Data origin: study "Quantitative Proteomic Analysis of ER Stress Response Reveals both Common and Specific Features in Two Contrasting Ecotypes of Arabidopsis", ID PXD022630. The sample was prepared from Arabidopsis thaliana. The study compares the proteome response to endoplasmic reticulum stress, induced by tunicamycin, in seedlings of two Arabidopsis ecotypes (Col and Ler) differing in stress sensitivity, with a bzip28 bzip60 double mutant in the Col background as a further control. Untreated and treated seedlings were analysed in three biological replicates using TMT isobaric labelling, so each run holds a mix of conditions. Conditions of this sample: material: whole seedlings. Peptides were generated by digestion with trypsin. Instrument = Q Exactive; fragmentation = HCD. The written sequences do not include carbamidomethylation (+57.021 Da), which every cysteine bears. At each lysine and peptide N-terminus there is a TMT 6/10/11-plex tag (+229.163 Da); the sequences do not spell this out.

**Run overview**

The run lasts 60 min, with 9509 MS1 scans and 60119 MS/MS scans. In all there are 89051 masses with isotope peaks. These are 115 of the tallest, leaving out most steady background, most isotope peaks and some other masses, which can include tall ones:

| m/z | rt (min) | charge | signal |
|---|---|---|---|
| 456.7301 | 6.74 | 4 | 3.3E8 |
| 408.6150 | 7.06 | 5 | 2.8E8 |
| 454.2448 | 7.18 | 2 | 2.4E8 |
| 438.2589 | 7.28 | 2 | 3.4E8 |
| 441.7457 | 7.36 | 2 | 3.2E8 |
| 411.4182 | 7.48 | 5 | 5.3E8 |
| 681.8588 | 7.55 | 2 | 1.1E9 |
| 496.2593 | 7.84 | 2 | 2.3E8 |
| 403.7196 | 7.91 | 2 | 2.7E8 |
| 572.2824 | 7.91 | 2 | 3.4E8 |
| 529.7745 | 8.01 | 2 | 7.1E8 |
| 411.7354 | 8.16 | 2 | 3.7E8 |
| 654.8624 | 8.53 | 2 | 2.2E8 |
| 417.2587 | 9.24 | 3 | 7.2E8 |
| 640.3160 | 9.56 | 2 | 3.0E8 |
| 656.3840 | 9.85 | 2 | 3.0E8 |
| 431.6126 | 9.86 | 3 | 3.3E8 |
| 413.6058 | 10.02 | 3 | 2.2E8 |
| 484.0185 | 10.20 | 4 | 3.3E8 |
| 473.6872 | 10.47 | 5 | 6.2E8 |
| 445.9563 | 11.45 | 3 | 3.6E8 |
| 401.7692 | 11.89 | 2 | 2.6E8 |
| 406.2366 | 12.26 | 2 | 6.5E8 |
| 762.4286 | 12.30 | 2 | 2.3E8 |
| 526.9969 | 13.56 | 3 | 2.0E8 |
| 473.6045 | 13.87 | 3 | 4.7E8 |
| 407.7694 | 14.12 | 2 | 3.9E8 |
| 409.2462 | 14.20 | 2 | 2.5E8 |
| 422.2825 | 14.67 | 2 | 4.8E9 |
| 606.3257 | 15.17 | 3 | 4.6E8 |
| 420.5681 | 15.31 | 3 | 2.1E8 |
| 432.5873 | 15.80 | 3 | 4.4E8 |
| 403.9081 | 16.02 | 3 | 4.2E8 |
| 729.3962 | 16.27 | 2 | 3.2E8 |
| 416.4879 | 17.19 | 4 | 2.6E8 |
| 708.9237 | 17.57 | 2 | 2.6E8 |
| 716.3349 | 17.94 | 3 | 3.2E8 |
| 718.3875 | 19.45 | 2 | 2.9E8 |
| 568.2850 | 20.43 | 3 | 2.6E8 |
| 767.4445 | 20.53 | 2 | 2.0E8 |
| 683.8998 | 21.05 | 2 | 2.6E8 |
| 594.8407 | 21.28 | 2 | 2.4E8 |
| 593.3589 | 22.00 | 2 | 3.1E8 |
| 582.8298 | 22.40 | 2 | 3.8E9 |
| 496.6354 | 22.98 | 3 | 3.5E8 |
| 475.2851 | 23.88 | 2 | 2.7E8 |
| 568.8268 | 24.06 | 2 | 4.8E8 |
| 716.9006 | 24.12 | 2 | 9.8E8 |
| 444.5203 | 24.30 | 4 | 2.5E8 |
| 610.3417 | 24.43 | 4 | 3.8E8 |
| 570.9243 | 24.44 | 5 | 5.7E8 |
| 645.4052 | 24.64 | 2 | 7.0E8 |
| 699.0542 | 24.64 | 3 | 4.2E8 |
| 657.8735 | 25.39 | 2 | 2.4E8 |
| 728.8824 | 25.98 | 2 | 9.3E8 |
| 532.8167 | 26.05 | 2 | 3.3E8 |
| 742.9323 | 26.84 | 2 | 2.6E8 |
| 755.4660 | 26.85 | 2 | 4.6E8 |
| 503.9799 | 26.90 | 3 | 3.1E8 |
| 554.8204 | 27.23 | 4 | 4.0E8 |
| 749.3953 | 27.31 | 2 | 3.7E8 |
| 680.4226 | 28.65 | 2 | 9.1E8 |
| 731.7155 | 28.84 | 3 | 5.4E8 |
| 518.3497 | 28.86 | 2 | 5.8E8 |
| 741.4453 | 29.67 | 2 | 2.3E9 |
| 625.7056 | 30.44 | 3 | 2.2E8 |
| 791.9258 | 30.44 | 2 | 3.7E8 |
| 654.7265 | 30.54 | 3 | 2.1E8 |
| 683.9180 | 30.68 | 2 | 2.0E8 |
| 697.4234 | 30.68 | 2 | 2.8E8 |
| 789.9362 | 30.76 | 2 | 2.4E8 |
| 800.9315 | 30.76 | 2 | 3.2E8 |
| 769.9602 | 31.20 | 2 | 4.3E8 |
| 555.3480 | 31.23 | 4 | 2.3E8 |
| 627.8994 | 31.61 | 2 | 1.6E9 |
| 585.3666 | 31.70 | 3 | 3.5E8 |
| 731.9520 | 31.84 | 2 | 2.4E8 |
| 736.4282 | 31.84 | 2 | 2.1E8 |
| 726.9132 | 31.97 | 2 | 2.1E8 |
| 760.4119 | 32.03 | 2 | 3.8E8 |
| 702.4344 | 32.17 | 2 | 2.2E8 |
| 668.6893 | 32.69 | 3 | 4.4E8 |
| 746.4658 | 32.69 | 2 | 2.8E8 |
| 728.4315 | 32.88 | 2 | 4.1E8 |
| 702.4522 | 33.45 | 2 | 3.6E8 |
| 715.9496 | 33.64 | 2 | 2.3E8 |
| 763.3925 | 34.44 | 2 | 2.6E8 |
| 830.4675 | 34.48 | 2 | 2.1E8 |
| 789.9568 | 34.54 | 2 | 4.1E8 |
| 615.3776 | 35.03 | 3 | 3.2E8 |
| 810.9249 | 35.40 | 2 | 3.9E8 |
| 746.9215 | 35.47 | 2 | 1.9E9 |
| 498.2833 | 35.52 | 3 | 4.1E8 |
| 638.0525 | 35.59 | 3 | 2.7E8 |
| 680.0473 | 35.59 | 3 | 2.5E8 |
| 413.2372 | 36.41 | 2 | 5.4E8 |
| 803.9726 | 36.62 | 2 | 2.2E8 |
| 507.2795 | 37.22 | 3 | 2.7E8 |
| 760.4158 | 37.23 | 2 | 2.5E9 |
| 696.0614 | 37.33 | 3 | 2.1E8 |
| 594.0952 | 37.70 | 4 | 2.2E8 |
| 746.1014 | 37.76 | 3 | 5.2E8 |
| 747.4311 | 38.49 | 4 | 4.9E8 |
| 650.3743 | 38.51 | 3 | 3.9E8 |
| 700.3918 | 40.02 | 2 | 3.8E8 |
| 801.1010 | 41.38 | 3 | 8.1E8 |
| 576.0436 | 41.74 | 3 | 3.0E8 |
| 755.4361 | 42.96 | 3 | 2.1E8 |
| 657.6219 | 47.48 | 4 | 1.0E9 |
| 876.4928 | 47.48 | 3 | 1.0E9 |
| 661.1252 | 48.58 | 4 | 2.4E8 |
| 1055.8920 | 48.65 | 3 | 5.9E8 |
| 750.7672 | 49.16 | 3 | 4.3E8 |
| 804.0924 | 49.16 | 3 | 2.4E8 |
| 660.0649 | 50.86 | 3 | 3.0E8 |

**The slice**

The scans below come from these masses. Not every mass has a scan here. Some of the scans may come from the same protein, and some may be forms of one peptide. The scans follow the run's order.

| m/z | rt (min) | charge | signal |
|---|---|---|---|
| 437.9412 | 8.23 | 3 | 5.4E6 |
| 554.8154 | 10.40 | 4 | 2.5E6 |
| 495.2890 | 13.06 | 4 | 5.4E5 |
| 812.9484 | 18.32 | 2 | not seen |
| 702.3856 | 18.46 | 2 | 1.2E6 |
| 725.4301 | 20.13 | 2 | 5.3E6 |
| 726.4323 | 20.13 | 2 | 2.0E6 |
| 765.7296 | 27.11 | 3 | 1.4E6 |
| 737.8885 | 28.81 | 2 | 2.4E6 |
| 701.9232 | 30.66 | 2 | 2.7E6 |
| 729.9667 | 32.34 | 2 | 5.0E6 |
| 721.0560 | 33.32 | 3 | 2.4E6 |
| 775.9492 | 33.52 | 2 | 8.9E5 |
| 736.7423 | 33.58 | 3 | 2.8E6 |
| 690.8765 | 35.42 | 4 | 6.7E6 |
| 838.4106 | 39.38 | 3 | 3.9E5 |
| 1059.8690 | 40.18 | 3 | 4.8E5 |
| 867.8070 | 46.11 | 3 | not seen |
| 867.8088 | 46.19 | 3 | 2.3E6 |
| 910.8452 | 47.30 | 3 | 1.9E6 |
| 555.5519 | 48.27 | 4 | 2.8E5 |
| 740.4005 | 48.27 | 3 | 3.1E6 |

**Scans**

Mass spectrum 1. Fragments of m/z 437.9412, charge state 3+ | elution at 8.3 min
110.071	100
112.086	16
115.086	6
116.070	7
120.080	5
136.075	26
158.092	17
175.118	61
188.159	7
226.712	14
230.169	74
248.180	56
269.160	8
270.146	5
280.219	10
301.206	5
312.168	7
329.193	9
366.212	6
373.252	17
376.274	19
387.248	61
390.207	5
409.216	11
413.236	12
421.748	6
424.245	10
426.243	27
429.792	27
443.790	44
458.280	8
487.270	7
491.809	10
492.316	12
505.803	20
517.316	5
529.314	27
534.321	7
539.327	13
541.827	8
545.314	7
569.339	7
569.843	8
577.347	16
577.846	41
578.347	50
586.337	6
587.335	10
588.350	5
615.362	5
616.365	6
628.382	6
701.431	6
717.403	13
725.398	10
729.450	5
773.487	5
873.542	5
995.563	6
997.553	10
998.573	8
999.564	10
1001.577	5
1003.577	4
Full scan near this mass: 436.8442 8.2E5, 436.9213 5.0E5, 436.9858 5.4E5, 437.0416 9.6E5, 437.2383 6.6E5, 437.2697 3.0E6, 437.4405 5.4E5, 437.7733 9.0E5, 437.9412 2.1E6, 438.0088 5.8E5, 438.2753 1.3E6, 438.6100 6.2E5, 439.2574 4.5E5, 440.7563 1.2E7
Best match: KGELPPGR 99%
Assignments: y1 at 175.118 | y3 at 329.193 | y4 at 426.243 | y5 at 539.327 | b3 at 773.487 | b3++ at 387.248 | b4++ at 443.790 | b5++ at 492.316 | y1-NH3 at 158.092 | y3-NH3 at 312.168 | y4-NH3 at 409.216 | R-NH3 immonium at 112.086 | cleaved tag at 230.169

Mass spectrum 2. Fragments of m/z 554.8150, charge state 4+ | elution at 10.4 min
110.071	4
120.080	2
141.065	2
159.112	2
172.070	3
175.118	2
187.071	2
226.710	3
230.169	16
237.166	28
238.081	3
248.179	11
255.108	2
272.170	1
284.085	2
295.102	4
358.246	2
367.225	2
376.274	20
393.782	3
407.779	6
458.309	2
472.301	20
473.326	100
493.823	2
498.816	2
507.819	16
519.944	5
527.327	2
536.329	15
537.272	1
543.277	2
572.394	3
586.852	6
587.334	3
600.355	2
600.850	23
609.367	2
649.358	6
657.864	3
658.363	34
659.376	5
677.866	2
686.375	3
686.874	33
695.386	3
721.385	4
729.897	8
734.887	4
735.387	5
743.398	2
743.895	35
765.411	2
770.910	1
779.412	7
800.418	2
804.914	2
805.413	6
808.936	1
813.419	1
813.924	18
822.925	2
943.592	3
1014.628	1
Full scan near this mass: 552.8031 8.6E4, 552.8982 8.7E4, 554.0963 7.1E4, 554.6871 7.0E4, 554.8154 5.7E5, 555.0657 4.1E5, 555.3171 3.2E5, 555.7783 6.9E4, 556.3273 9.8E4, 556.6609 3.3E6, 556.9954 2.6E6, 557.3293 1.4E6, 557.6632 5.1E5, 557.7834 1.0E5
Best match: KQVEAGEDGNASVPK 99%
Assignments: y1 at 376.274 | y2 at 473.326 | y2++ at 237.166 | y3 at 572.394 | b2++ at 358.246 | b3++ at 407.779 | b4 at 943.592 | b4++ at 472.301 | b5 at 1014.628 | b5++ at 507.819 | b6++ at 536.329 | b7++ at 600.850 | b8++ at 658.363 | b9++ at 686.874 | b10++ at 743.895 | b11++ at 779.412 | b12++ at 822.925 | b5-H2O++ at 498.816 | b6-H2O++ at 527.327 | b8-H2O++ at 649.358 | b9-H2O++ at 677.866 | b10-H2O++ at 734.887 | b10-NH3++ at 735.387 | b12-H2O++ at 813.924 | internal GN at 172.070 | internal GE at 187.071 | cleaved tag at 230.169

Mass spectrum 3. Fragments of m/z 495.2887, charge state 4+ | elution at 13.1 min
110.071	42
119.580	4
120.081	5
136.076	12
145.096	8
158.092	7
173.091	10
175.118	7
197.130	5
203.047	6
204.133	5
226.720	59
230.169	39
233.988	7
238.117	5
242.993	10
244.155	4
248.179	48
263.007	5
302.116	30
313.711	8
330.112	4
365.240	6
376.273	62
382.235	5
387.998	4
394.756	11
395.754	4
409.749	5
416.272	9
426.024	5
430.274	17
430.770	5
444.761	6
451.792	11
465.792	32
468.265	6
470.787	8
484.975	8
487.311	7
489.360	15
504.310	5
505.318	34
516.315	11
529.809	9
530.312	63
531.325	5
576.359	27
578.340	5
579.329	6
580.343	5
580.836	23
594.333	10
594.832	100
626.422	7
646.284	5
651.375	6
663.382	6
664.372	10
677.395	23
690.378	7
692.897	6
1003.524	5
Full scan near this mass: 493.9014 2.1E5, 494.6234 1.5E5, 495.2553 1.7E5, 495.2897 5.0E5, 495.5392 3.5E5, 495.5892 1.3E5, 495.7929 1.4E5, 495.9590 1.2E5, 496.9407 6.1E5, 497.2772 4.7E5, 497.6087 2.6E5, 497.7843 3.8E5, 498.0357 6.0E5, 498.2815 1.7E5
Best match: KSNAAEEITAEK 99%
Assignments: y1 at 376.273 | y2 at 505.318 | y3 at 576.359 | y4 at 677.395 | y5++ at 395.754 | b3++ at 394.756 | b4++ at 430.274 | b5++ at 465.792 | b6++ at 530.312 | b7++ at 594.832 | b8++ at 651.375 | y2-H2O at 487.311 | y2-H2O++ at 244.155 | b9-H2O++ at 692.897 | internal TA-CO at 145.096 | internal TA at 173.091 | cleaved tag at 230.169 | b4++ 13C at 430.770

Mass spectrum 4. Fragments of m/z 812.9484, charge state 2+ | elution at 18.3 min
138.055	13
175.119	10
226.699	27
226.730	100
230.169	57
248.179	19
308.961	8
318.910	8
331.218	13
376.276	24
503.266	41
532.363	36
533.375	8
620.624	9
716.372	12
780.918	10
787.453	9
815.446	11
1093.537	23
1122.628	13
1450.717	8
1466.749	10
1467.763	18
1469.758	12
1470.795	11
Best match: TGDVGGVYDGVK 99%
Assignments: y1 at 376.276 | y3 at 532.363 | y9 at 1122.628 | b1 at 331.218 | b3 at 503.266 | b6 at 716.372 | b7 at 815.446 | b9 at 1093.537 | a7 at 787.453 | cleaved tag at 230.169 | y3 13C at 533.375

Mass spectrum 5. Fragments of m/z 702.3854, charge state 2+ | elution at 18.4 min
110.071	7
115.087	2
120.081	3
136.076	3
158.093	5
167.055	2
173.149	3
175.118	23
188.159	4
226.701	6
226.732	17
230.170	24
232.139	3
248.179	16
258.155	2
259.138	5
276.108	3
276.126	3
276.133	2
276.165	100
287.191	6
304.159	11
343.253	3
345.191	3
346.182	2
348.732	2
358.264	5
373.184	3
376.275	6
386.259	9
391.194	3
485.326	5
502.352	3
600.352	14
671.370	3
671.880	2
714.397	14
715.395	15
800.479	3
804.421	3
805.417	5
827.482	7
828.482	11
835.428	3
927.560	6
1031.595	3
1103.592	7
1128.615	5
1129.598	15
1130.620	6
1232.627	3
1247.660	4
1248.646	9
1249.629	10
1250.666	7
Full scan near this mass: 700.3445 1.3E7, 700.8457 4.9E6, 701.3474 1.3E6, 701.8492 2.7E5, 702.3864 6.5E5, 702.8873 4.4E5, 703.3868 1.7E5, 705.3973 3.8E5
Best match: GVVDNLVSN[+0.9840]TR 99%
Assignments: y1 at 175.118 | y2 at 276.165 | y3 at 391.194 | y7 at 804.421 | b1 at 287.191 | b2 at 386.259 | b3 at 485.326 | b4 at 600.352 | b5 at 714.397 | b6 at 827.482 | b9 at 1128.615 | y1-NH3 at 158.093 | y2-H2O at 258.155 | y2-NH3 at 259.138 | y3-H2O at 373.184 | a2 at 358.264 | cleaved tag at 230.170

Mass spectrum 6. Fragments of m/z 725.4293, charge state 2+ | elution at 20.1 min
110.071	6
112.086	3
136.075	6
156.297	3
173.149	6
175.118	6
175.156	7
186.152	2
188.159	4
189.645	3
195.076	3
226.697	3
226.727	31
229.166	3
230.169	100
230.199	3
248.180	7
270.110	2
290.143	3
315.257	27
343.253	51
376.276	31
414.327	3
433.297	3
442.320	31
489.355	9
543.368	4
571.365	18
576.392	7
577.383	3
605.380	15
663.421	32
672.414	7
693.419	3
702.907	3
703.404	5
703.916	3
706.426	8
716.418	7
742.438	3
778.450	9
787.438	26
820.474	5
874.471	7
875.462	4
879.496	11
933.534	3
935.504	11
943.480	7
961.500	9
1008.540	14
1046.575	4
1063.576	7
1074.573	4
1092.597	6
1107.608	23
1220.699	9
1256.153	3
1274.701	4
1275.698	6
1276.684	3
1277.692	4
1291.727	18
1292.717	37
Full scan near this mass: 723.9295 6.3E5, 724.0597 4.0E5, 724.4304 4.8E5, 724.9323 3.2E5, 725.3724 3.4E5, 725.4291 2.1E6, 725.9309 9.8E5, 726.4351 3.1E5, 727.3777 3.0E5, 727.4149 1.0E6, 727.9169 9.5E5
Best match: IVETDSSLK 99%
Assignments: y1 at 376.276 | y2 at 489.355 | y3 at 576.392 | y4 at 663.421 | y5 at 778.450 | y6 at 879.496 | y7 at 1008.540 | y8 at 1107.608 | b1 at 343.253 | b2 at 442.320 | b3 at 571.365 | b4 at 672.414 | b5 at 787.438 | b6 at 874.471 | b7 at 961.500 | b8 at 1074.573 | b7-H2O at 943.480 | a1 at 315.257 | a2 at 414.327 | a3 at 543.368 | prec-H2O++ at 716.418 | cleaved tag at 230.169 | b6 13C at 875.462

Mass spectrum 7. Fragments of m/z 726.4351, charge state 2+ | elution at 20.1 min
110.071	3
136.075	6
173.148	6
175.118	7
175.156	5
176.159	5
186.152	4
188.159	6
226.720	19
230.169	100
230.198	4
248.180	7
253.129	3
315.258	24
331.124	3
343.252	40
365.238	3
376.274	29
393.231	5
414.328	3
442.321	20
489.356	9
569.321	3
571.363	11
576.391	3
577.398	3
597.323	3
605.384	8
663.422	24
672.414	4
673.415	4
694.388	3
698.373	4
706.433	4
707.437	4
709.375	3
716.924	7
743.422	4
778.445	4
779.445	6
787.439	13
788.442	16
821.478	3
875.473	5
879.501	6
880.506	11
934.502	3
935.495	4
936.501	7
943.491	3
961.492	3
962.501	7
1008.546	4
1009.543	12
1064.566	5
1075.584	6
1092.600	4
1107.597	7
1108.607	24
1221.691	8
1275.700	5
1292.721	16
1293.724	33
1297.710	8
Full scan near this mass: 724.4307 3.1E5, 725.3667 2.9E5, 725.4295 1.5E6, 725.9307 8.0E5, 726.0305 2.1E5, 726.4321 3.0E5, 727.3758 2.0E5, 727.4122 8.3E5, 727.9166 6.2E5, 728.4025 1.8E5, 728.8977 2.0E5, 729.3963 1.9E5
Best match: IVETDSSLK selected as M+2 99%
Assignments: y1 at 376.274 | y2 at 489.356 | y3 at 576.391 | y4 at 663.422 | y5 at 778.445 | y6 at 879.501 | y7 at 1008.546 | y8 at 1107.597 | b1 at 343.252 | b2 at 442.321 | b3 at 571.363 | b4 at 672.414 | b5 at 787.439 | b7 at 961.492 | b7-H2O at 943.491 | a1 at 315.258 | a2 at 414.328 | prec-NH3++ at 716.924 | cleaved tag at 230.169 | y3 13C at 577.398 | b4 13C at 673.415 | y5 13C at 779.445 | b5 13C at 788.442 | y6 13C at 880.506 | b7 13C at 962.501 | y7 13C at 1009.543 | y8 13C at 1108.607

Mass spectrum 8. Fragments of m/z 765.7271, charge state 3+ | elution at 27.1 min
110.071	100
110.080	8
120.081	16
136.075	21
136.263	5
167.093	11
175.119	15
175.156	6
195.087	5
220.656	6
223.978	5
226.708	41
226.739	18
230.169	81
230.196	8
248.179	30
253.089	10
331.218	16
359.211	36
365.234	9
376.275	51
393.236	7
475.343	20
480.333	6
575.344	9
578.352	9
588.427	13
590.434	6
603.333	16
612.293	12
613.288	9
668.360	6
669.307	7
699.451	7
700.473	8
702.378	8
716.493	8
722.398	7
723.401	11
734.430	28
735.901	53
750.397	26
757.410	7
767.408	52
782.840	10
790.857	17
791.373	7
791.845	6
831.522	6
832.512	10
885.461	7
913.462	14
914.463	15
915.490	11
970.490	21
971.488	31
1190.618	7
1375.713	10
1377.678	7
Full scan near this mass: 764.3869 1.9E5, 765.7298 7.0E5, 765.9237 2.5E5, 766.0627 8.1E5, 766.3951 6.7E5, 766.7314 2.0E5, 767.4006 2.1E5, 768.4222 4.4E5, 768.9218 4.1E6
Best match: EPFFYGHDNQDQLVK 99%
Assignments: y1 at 376.275 | y2 at 475.343 | y3 at 588.427 | y4 at 716.493 | y5 at 831.522 | b1 at 359.211 | b3 at 603.333 | b4 at 750.397 | b5 at 913.462 | b6 at 970.490 | y4-NH3 at 699.451 | a1 at 331.218 | a3 at 575.344 | a4 at 722.398 | a5 at 885.461 | H immonium at 110.071 | F immonium at 120.081 | Y immonium at 136.075 | cleaved tag at 230.169 | b5 13C at 914.463

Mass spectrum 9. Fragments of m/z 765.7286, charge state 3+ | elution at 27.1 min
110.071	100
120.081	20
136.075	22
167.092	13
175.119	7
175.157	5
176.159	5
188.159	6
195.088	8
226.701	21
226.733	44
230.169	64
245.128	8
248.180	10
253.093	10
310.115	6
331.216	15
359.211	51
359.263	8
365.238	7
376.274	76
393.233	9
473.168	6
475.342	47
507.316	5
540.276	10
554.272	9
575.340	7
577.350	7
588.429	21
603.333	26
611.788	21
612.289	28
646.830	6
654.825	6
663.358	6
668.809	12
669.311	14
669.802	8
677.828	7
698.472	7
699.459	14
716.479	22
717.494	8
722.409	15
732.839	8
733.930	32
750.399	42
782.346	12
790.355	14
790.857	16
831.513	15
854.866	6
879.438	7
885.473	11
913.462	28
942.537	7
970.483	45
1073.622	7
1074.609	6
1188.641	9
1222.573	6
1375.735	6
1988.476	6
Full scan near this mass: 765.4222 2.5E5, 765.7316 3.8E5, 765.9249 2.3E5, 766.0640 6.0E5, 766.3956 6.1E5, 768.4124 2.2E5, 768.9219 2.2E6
Same precursor as scan 8 and at about the same time. Recurring here: that scan's b4, b5, b6, y1, y2, y3, y4 and y5.
Best match: EPFFYGHDNQDQLVK 99%
Assignments: y1 at 376.274 | y2 at 475.342 | y3 at 588.429 | y4 at 716.479 | y5 at 831.513 | y7 at 1073.622 | y8 at 1188.641 | y9++ at 663.358 | b1 at 359.211 | b3 at 603.333 | b4 at 750.399 | b5 at 913.462 | b6 at 970.483 | b7++ at 554.272 | b8 at 1222.573 | b8++ at 611.788 | b9++ at 668.809 | b10++ at 732.839 | b11++ at 790.355 | y4-H2O at 698.472 | y4-NH3 at 699.459 | y6-NH3 at 942.537 | a1 at 331.216 | a3 at 575.340 | a4 at 722.409 | a5 at 885.473 | internal GH-CO at 167.092 | internal GH at 195.088 | internal PF at 245.128 | internal HD at 253.093 | internal GHD at 310.115 | internal DNQD at 473.168 | H immonium at 110.071 | F immonium at 120.081 | Y immonium at 136.075 | cleaved tag at 230.169 | b8++ 13C at 612.289 | b9++ 13C at 669.311 | b9++ 13C2 at 669.802 | y4 13C at 717.494 | b11++ 13C at 790.857 | y7 13C at 1074.609

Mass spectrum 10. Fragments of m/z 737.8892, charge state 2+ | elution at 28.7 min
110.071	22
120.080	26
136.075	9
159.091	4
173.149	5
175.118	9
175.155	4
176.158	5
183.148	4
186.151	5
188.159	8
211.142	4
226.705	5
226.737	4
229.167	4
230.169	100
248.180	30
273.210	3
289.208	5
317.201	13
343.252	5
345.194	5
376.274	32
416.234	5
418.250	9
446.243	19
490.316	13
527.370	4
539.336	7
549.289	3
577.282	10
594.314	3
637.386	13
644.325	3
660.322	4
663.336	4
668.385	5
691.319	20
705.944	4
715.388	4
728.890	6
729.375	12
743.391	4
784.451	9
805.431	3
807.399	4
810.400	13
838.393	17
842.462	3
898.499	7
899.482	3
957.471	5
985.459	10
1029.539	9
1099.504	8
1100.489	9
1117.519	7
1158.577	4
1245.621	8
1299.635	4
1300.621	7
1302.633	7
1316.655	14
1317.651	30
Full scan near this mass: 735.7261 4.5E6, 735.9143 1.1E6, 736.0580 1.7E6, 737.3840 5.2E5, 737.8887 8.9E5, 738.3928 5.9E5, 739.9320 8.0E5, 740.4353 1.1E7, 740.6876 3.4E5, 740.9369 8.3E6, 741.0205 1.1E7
Best match: SEMNFFNK 99%
Assignments: y1 at 376.274 | y2 at 490.316 | y3 at 637.386 | y4 at 784.451 | y5 at 898.499 | y6 at 1029.539 | y7 at 1158.577 | b1 at 317.201 | b2 at 446.243 | b3 at 577.282 | b4 at 691.319 | b5 at 838.393 | b6 at 985.459 | b7 at 1099.504 | a1 at 289.208 | a2 at 418.250 | a3 at 549.289 | a4 at 663.336 | a5 at 810.400 | a6 at 957.471 | prec-H2O++ at 728.890 | prec-NH3++ at 729.375 | F immonium at 120.080 | cleaved tag at 230.169 | b7 13C at 1100.489

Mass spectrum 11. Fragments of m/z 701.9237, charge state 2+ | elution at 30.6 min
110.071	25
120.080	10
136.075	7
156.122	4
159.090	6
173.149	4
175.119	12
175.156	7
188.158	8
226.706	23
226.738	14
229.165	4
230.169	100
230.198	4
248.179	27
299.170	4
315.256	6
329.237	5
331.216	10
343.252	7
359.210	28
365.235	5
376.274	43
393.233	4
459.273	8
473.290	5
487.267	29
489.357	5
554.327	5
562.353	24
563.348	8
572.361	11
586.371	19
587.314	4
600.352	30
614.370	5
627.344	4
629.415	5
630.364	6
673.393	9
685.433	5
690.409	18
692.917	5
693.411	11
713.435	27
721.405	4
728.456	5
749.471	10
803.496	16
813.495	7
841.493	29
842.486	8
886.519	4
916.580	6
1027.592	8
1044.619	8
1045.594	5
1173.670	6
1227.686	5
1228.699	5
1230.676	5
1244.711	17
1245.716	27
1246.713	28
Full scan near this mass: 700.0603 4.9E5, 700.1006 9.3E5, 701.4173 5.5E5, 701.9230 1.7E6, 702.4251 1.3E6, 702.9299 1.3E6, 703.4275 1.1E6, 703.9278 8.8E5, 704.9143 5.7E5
Best match: EQLLQWK 99%
Assignments: y1 at 376.274 | y2 at 562.353 | y3 at 690.409 | y4 at 803.496 | y5 at 916.580 | b1 at 359.210 | b2 at 487.267 | b3 at 600.352 | b4 at 713.435 | b5 at 841.493 | a1 at 331.216 | a2 at 459.273 | a3 at 572.361 | a4 at 685.433 | a5 at 813.495 | prec-H2O++ at 692.917 | prec-NH3++ at 693.411 | W immonium at 159.090 | cleaved tag at 230.169 | y2 13C at 563.348 | b5 13C at 842.486

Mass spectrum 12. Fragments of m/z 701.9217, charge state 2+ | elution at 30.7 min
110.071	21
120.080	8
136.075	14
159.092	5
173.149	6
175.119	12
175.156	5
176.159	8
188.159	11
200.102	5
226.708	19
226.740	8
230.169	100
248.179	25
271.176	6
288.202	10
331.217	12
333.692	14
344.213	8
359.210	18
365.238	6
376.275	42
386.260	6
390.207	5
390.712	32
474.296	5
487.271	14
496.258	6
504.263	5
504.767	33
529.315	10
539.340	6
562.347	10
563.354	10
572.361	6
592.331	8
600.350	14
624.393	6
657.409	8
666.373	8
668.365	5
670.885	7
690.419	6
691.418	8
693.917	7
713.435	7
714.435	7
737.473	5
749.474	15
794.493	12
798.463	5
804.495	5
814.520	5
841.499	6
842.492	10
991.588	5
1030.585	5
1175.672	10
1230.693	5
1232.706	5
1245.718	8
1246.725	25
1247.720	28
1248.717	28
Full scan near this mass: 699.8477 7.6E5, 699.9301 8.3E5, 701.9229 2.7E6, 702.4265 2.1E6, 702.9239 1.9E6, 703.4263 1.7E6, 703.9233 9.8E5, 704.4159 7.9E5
Same precursor as scan 11 and at about the same time. Shared peaks include scan 11's b1, b2, b3, b4, b5, y1, y2 and y3.
Best match: EQLLQWK 99%
Assignments: y1 at 376.275 | y2 at 562.347 | y3 at 690.419 | b1 at 359.210 | b2 at 487.271 | b3 at 600.350 | b4 at 713.435 | b5 at 841.499 | a1 at 331.217 | a3 at 572.361 | W immonium at 159.092 | cleaved tag at 230.169

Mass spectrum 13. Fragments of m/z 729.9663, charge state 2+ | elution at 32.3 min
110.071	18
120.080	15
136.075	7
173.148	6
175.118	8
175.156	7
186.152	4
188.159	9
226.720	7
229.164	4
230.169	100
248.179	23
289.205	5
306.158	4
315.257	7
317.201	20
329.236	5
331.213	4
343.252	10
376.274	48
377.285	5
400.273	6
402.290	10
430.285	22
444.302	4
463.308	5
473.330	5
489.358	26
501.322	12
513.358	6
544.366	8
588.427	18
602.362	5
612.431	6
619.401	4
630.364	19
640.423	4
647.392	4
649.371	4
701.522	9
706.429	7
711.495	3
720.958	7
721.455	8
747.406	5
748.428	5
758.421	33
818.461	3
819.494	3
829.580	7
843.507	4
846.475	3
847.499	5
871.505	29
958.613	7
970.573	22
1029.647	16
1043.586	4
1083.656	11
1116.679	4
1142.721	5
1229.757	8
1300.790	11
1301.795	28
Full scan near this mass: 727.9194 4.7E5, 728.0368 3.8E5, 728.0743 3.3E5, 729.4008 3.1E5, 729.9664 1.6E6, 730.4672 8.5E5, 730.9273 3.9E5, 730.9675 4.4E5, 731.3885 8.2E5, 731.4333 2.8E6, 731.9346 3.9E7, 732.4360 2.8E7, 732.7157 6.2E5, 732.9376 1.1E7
Best match: SIAEQLVLK 99%
Assignments: y1 at 376.274 | y2 at 489.358 | y3 at 588.427 | y6 at 958.613 | y7 at 1029.647 | y8 at 1142.721 | b1 at 317.201 | b2 at 430.285 | b3 at 501.322 | b4 at 630.364 | b5 at 758.421 | b6 at 871.505 | b7 at 970.573 | b8 at 1083.656 | a1 at 289.205 | a2 at 402.290 | a3 at 473.330 | a4 at 602.362 | a6 at 843.507 | prec-H2O++ at 720.958 | prec-NH3++ at 721.455 | cleaved tag at 230.169

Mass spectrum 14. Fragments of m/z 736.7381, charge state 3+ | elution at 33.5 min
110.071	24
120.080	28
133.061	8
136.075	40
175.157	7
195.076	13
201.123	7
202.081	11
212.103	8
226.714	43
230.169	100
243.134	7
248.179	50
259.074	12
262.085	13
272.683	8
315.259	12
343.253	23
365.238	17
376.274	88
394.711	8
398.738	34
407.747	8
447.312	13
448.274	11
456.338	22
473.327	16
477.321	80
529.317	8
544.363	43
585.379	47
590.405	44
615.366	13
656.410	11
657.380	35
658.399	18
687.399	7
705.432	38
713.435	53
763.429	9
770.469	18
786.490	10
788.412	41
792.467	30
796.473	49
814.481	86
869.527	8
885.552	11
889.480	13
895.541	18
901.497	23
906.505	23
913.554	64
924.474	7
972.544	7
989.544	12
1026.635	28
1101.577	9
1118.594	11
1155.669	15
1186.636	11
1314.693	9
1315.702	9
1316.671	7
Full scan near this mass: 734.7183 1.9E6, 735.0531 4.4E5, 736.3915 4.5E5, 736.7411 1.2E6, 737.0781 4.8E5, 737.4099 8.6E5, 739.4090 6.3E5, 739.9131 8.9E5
Best match: ILEQTVIEM[+15.9949]NSDLTK 99%
Assignments: y1 at 376.274 | y2 at 477.321 | y3 at 590.405 | y4 at 705.432 | y5 at 792.467 | y6 at 906.505 | b1 at 343.253 | b2 at 456.338 | b3 at 585.379 | b4 at 713.435 | b5 at 814.481 | b6 at 913.554 | b7 at 1026.635 | b8 at 1155.669 | y6-NH3 at 889.480 | y7-CH4SO at 989.544 | y8-CH4SO at 1118.594 | y14-H2O++ at 924.474 | b5-H2O at 796.473 | b6-H2O at 895.541 | a1 at 315.259 | a5 at 786.490 | a6 at 885.552 | internal TV at 201.123 | internal NS at 202.081 | internal LE at 243.134 | internal M[+15.9949]N at 262.085 | cleaved tag at 230.169

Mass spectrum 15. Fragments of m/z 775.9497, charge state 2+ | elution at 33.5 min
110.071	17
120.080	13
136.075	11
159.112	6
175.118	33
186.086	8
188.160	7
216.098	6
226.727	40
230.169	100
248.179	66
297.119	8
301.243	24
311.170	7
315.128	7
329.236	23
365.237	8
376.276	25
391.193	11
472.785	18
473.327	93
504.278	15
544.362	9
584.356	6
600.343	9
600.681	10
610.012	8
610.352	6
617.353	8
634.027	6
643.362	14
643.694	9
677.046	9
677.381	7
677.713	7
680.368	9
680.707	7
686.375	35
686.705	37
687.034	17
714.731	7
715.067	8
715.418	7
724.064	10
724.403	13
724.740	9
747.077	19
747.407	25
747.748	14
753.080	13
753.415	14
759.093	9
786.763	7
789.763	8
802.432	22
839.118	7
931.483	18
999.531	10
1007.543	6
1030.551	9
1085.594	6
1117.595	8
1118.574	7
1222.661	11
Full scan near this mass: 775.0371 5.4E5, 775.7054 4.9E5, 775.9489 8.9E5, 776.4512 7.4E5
Best match: VPEGFTFAPK 90%
Assignments: y1 at 376.276 | y2 at 473.327 | y3 at 544.362 | y9 at 1222.661 | b1 at 329.236 | b7 at 1007.543 | a1 at 301.243 | F immonium at 120.080 | cleaved tag at 230.169

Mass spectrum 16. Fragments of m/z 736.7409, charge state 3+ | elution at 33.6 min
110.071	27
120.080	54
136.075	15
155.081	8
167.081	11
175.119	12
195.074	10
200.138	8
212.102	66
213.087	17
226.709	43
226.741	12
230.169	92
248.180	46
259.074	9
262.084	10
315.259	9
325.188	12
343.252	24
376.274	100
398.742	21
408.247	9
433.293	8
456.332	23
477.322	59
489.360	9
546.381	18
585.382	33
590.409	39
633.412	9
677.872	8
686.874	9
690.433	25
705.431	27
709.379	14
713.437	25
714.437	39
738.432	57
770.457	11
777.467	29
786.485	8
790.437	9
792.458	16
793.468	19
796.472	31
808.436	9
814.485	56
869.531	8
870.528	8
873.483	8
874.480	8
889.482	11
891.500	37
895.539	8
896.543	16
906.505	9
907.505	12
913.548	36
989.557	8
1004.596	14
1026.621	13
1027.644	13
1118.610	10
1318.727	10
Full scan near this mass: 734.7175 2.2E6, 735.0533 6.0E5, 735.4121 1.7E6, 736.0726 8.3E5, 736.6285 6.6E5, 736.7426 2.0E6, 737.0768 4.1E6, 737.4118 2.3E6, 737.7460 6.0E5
The same precursor as scan 14 and at about the same time. The peaks in common include scan 14's b6, b7, y1, y2, y3, y4, y5 and y6.
Best match: ILEQTVIEM[+15.9949]NSDLTK 99%
Assignments: y1 at 376.274 | y2 at 477.322 | y3 at 590.409 | y4 at 705.431 | y5 at 792.458 | y6 at 906.505 | b1 at 343.252 | b2 at 456.332 | b3 at 585.382 | b4 at 713.437 | b5 at 814.485 | b6 at 913.548 | b7 at 1026.621 | y6-NH3 at 889.482 | b5-H2O at 796.472 | b6-H2O at 895.539 | a1 at 315.259 | a5 at 786.485 | internal M[+15.9949]N at 262.084 | cleaved tag at 230.169

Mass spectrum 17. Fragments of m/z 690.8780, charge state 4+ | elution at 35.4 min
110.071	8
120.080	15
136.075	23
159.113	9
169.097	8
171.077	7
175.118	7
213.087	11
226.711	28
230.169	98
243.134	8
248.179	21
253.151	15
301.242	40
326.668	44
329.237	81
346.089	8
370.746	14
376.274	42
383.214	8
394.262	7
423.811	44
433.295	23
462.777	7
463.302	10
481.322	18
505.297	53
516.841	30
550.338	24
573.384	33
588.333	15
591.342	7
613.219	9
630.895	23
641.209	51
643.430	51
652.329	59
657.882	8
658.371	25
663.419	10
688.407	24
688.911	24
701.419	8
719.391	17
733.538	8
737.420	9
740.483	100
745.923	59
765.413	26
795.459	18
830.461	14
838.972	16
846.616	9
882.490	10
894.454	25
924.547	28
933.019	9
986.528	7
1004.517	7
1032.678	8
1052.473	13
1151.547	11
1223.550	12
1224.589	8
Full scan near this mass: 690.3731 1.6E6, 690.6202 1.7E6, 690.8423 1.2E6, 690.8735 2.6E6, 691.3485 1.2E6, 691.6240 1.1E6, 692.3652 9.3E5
Best match: FQM[+15.9949]LETSSVDDDLADLKK selected as M+2 90%
Assignments: y1 at 376.274 | y2 at 733.538 | y3 at 846.616 | y3++ at 423.811 | y4++ at 481.322 | y5 at 1032.678 | y5++ at 516.841 | y6++ at 573.384 | y7++ at 630.895 | y8++ at 688.407 | y9++ at 745.923 | y10++ at 795.459 | y11++ at 838.972 | y12++ at 882.490 | y13++ at 933.019 | b2 at 505.297 | b3 at 652.329 | b4 at 765.413 | b5 at 894.454 | y11-NH3++ at 830.461 | b3-CH4SO at 588.333 | b4-CH4SO at 701.419 | b8-H2O at 1151.547 | a4 at 737.420 | internal DDD at 346.089 | F immonium at 120.080 | cleaved tag at 230.169 | y8++ 13C at 688.911

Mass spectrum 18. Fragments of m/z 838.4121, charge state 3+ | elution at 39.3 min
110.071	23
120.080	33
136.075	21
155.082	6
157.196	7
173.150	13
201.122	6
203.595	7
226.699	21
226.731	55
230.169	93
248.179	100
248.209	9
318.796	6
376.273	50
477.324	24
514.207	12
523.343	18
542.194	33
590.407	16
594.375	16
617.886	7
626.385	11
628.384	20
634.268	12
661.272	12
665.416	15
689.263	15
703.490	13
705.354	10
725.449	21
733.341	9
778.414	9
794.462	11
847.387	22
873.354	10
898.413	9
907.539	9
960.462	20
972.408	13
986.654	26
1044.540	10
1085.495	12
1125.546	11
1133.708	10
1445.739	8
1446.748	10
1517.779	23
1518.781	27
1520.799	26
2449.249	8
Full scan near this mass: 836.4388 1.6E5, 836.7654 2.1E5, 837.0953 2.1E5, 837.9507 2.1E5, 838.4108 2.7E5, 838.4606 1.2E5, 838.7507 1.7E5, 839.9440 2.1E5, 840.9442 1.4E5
Best match: CDEVNIN[+0.9840]GTCNVLEAAFK 70% / CDEVNINGTCN[+0.9840]VLEAAFK 20%
Assignments for the leading candidate: y1 at 376.273 | y2 at 523.343 | y3 at 594.375 | y4 at 665.416 | y5 at 794.462 | y6 at 907.539 | b3 at 634.268 | b4 at 733.341 | b5 at 847.387 | b6 at 960.462 | F immonium at 120.080 | cleaved tag at 230.169

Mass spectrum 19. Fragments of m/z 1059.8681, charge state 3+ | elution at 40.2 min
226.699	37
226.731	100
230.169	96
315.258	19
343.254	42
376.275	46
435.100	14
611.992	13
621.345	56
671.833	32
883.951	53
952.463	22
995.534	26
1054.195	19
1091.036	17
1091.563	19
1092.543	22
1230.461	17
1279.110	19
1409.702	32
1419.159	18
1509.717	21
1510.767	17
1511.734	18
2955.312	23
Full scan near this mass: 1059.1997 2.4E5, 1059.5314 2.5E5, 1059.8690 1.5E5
Best match: LYDMEAAYRPIVDGELDTQNFEK selected as M+2 90%
Assignments: y1 at 376.275 | y6 at 995.534 | y10 at 1409.702 | b1 at 343.254 | b3 at 621.345 | b6 at 952.463 | b9++ at 671.833 | b13++ at 883.951 | b17++ at 1091.036 | y7-H2O at 1092.543 | a1 at 315.258 | cleaved tag at 230.169

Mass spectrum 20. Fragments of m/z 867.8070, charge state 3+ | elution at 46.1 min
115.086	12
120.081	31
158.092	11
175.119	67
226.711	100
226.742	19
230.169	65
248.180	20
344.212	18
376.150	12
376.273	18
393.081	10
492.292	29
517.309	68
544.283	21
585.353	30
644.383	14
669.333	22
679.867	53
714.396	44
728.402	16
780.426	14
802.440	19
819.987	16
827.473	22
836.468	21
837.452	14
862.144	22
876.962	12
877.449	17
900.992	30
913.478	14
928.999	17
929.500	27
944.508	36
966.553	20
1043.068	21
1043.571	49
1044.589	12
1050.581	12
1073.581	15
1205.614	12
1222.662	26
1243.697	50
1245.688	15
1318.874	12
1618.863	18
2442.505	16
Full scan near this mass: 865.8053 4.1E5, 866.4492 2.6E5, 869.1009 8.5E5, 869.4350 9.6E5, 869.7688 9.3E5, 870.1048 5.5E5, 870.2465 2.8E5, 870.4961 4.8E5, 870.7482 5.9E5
Best match: NAGIELRPYDSILQGIDSLAAR 99%
Assignments: y1 at 175.119 | y5 at 517.309 | y8 at 802.440 | y10 at 1043.571 | y15 at 1618.863 | y17++ at 944.508 | b1 at 344.212 | b4 at 585.353 | b5 at 714.396 | b6 at 827.473 | b7++ at 492.292 | b9 at 1243.697 | b10++ at 679.867 | b13++ at 836.468 | b15++ at 928.999 | b17++ at 1043.068 | y1-NH3 at 158.092 | y7-NH3 at 728.402 | y9-NH3 at 913.478 | b7-NH3 at 966.553 | prec-NH3+++ at 862.144 | internal PYD at 376.150 | cleaved tag at 230.169 | b15++ 13C at 929.500 | y10 13C at 1044.589

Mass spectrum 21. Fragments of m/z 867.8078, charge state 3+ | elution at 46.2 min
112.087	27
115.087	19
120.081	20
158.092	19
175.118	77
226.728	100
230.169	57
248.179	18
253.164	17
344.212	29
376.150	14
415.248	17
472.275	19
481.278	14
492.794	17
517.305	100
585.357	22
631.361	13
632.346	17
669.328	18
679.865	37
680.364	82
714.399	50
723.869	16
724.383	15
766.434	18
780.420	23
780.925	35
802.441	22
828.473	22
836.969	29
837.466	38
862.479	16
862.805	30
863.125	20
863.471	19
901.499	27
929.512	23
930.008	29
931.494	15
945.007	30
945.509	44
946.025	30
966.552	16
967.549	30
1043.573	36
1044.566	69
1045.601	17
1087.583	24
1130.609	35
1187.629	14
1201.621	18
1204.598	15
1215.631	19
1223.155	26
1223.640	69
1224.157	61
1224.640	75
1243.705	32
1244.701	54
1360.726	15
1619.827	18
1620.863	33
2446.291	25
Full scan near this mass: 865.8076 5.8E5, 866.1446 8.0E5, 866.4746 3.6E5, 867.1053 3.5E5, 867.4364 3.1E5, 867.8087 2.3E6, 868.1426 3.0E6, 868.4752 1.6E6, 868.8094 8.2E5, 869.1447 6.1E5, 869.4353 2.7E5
The same precursor as scan 20 and at about the same time. The peaks in common include that scan's b4, b5, b9, b10++, y1, y5, y8 and y10.
Best match: NAGIELRPYDSILQGIDSLAAR 98%
Assignments: y1 at 175.118 | y5 at 517.305 | y6 at 632.346 | y8 at 802.441 | y10 at 1043.573 | b1 at 344.212 | b2 at 415.248 | b3 at 472.275 | b4 at 585.357 | b5 at 714.399 | b9 at 1243.705 | b10++ at 679.865 | y1-NH3 at 158.092 | b7-NH3 at 966.552 | internal PYD at 376.150 | R-NH3 immonium at 112.087 | cleaved tag at 230.169

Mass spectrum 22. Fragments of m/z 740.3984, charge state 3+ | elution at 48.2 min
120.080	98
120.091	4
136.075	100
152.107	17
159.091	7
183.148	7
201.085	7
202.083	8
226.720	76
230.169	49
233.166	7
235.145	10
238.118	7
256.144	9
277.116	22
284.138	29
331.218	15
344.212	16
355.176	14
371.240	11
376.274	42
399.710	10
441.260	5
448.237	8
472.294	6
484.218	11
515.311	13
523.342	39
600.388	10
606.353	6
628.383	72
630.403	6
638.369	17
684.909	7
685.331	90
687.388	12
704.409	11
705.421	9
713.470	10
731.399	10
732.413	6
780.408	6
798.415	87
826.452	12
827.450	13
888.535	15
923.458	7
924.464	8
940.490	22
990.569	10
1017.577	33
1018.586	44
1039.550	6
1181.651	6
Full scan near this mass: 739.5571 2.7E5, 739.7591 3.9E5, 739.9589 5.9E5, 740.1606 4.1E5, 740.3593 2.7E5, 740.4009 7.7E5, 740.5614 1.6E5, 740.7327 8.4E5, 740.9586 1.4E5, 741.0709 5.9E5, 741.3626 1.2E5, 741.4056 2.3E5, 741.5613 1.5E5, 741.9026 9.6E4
Best match: TPSLIFEYVNSTDFK 99%
Assignments: y1 at 376.274 | y2 at 523.342 | y3 at 638.369 | y5 at 826.452 | y6 at 940.490 | y7 at 1039.550 | b1 at 331.218 | b4 at 628.383 | b6 at 888.535 | b7 at 1017.577 | y6-NH3 at 923.458 | a4 at 600.388 | internal NS at 202.083 | internal FE at 277.116 | F immonium at 120.080 | Y immonium at 136.075 | cleaved tag at 230.169 | y6-NH3 13C at 924.464

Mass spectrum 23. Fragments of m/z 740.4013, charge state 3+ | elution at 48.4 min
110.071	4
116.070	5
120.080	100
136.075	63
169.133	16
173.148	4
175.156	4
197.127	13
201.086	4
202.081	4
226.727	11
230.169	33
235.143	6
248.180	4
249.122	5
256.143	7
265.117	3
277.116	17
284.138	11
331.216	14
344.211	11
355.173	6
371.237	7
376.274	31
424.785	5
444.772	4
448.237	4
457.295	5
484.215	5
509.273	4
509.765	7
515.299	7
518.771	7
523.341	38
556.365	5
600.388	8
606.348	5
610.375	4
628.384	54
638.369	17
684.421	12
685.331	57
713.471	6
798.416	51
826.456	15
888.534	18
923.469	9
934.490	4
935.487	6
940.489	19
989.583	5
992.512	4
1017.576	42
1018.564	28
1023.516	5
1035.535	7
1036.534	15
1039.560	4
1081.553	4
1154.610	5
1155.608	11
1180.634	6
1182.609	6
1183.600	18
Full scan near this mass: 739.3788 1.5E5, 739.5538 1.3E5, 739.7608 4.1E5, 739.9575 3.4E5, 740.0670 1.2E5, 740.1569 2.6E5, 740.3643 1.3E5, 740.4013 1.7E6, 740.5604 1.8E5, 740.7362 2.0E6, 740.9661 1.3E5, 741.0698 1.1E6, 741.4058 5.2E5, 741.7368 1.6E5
The same precursor as scan 22 and at about the same time. The peaks in common include scan 22's b4, b6, b7, y1, y2, y3, y6 and y7.
Best match: TPSLIFEYVNSTDFK 99%
Assignments: y1 at 376.274 | y2 at 523.341 | y3 at 638.369 | y6 at 940.489 | y7 at 1039.560 | b1 at 331.216 | b3 at 515.299 | b4 at 628.384 | b6 at 888.534 | b7 at 1017.576 | b8 at 1180.634 | y6-NH3 at 923.469 | b4-H2O at 610.375 | a4 at 600.388 | a7 at 989.583 | internal NS at 202.081 | internal FE-CO at 249.122 | internal FE at 277.116 | F immonium at 120.080 | Y immonium at 136.075 | cleaved tag at 230.169 | b7 13C at 1018.564

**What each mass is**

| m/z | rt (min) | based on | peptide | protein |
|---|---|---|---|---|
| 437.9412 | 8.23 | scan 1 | KGELPPGR | VIPP1 |
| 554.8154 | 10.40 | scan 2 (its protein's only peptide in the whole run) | KQVEAGEDGNASVPK | RABA1B (rests on one peptide) |
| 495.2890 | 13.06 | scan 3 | KSNAAEEITAEK | At4g38890 |
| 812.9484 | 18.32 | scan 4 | TGDVGGVYDGVK | At4g38890 |
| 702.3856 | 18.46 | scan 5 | GVVDNLVSN[+0.9840]TR | VIPP1 |
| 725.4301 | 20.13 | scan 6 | IVETDSSLK | At4g38890 |
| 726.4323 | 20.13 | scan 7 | IVETDSSLK selected as M+2 | At4g38890 |
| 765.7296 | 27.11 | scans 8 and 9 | EPFFYGHDNQDQLVK | CKA2 (or a close relative) |
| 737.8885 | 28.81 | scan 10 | SEMNFFNK | At4g38890 |
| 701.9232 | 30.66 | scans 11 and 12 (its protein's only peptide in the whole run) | EQLLQWK | MYH9.10 (rests on one peptide) |
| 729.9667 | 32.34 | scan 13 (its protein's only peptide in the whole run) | SIAEQLVLK | 3-beta hydroxysteroid dehydrogenase/isomerase domain-containing protein (A0A178VWL8) (rests on one peptide) |
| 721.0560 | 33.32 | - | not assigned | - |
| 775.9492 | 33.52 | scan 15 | VPEGFTFAPK | At4g38890 |
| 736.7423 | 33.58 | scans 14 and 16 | ILEQTVIEM[+15.9949]NSDLTK | VIPP1 |
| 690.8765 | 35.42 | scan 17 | FQM[+15.9949]LETSSVDDDLADLKK selected as M+2 | VIPP1 |
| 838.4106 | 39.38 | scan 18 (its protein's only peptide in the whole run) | CDEVNIN[+0.9840]GTCNVLEAAFK (uncertain) | 3-beta hydroxysteroid dehydrogenase/isomerase domain-containing protein (A0A178VWL8) (rests on one peptide) |
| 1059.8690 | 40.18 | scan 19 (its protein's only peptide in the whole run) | LYDMEAAYRPIVDGELDTQNFEK selected as M+2 | MYH9.10 (rests on one peptide) |
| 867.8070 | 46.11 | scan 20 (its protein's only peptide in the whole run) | NAGIELRPYDSILQGIDSLAAR | APP2 (rests on one peptide) |
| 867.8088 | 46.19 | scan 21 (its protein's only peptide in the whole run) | NAGIELRPYDSILQGIDSLAAR | APP2 (rests on one peptide) |
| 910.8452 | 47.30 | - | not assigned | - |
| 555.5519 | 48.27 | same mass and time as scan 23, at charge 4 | TPSLIFEYVNSTDFK | CKA2 (or a close relative) |
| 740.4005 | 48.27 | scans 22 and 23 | TPSLIFEYVNSTDFK | CKA2 (or a close relative) |

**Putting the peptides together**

- Scans 1, 5, 14, 16 and 17: 4 peptides of Membrane-associated protein VIPP1, chloroplastic (VIPP1, O80796). These scans cover residues 99-113, 184-194, 268-285 and 293-300 of its 330 residues.
- Scans 3, 4, 6, 7, 10 and 15: 5 peptides of tRNA-dihydrouridine(47) synthase [NAD(P)(+)]-like (At4g38890, Q9T0J6). These scans cover residues 173-180, 211-222, 280-291, 316-324 and 670-679 of its 691 residues.
- Scans 8, 9, 22 and 23: 2 peptides of Casein kinase II subunit alpha-2 (CKA2, Q08466). These scans cover residues 173-187 and 295-309 of its 403 residues. Each could also come from a close relative.
- Scans 11, 12 and 19: 2 peptides of non-specific serine/threonine protein kinase (MYH9.10, F4KFD4). These scans cover residues 288-294 and 412-434 of its 516 residues.
- Scans 13 and 18: 2 peptides of 3-beta hydroxysteroid dehydrogenase/isomerase domain-containing protein (AXX17_At2g30100, A0A178VWL8). These scans cover residues 101-118 and 163-171 of its 480 residues.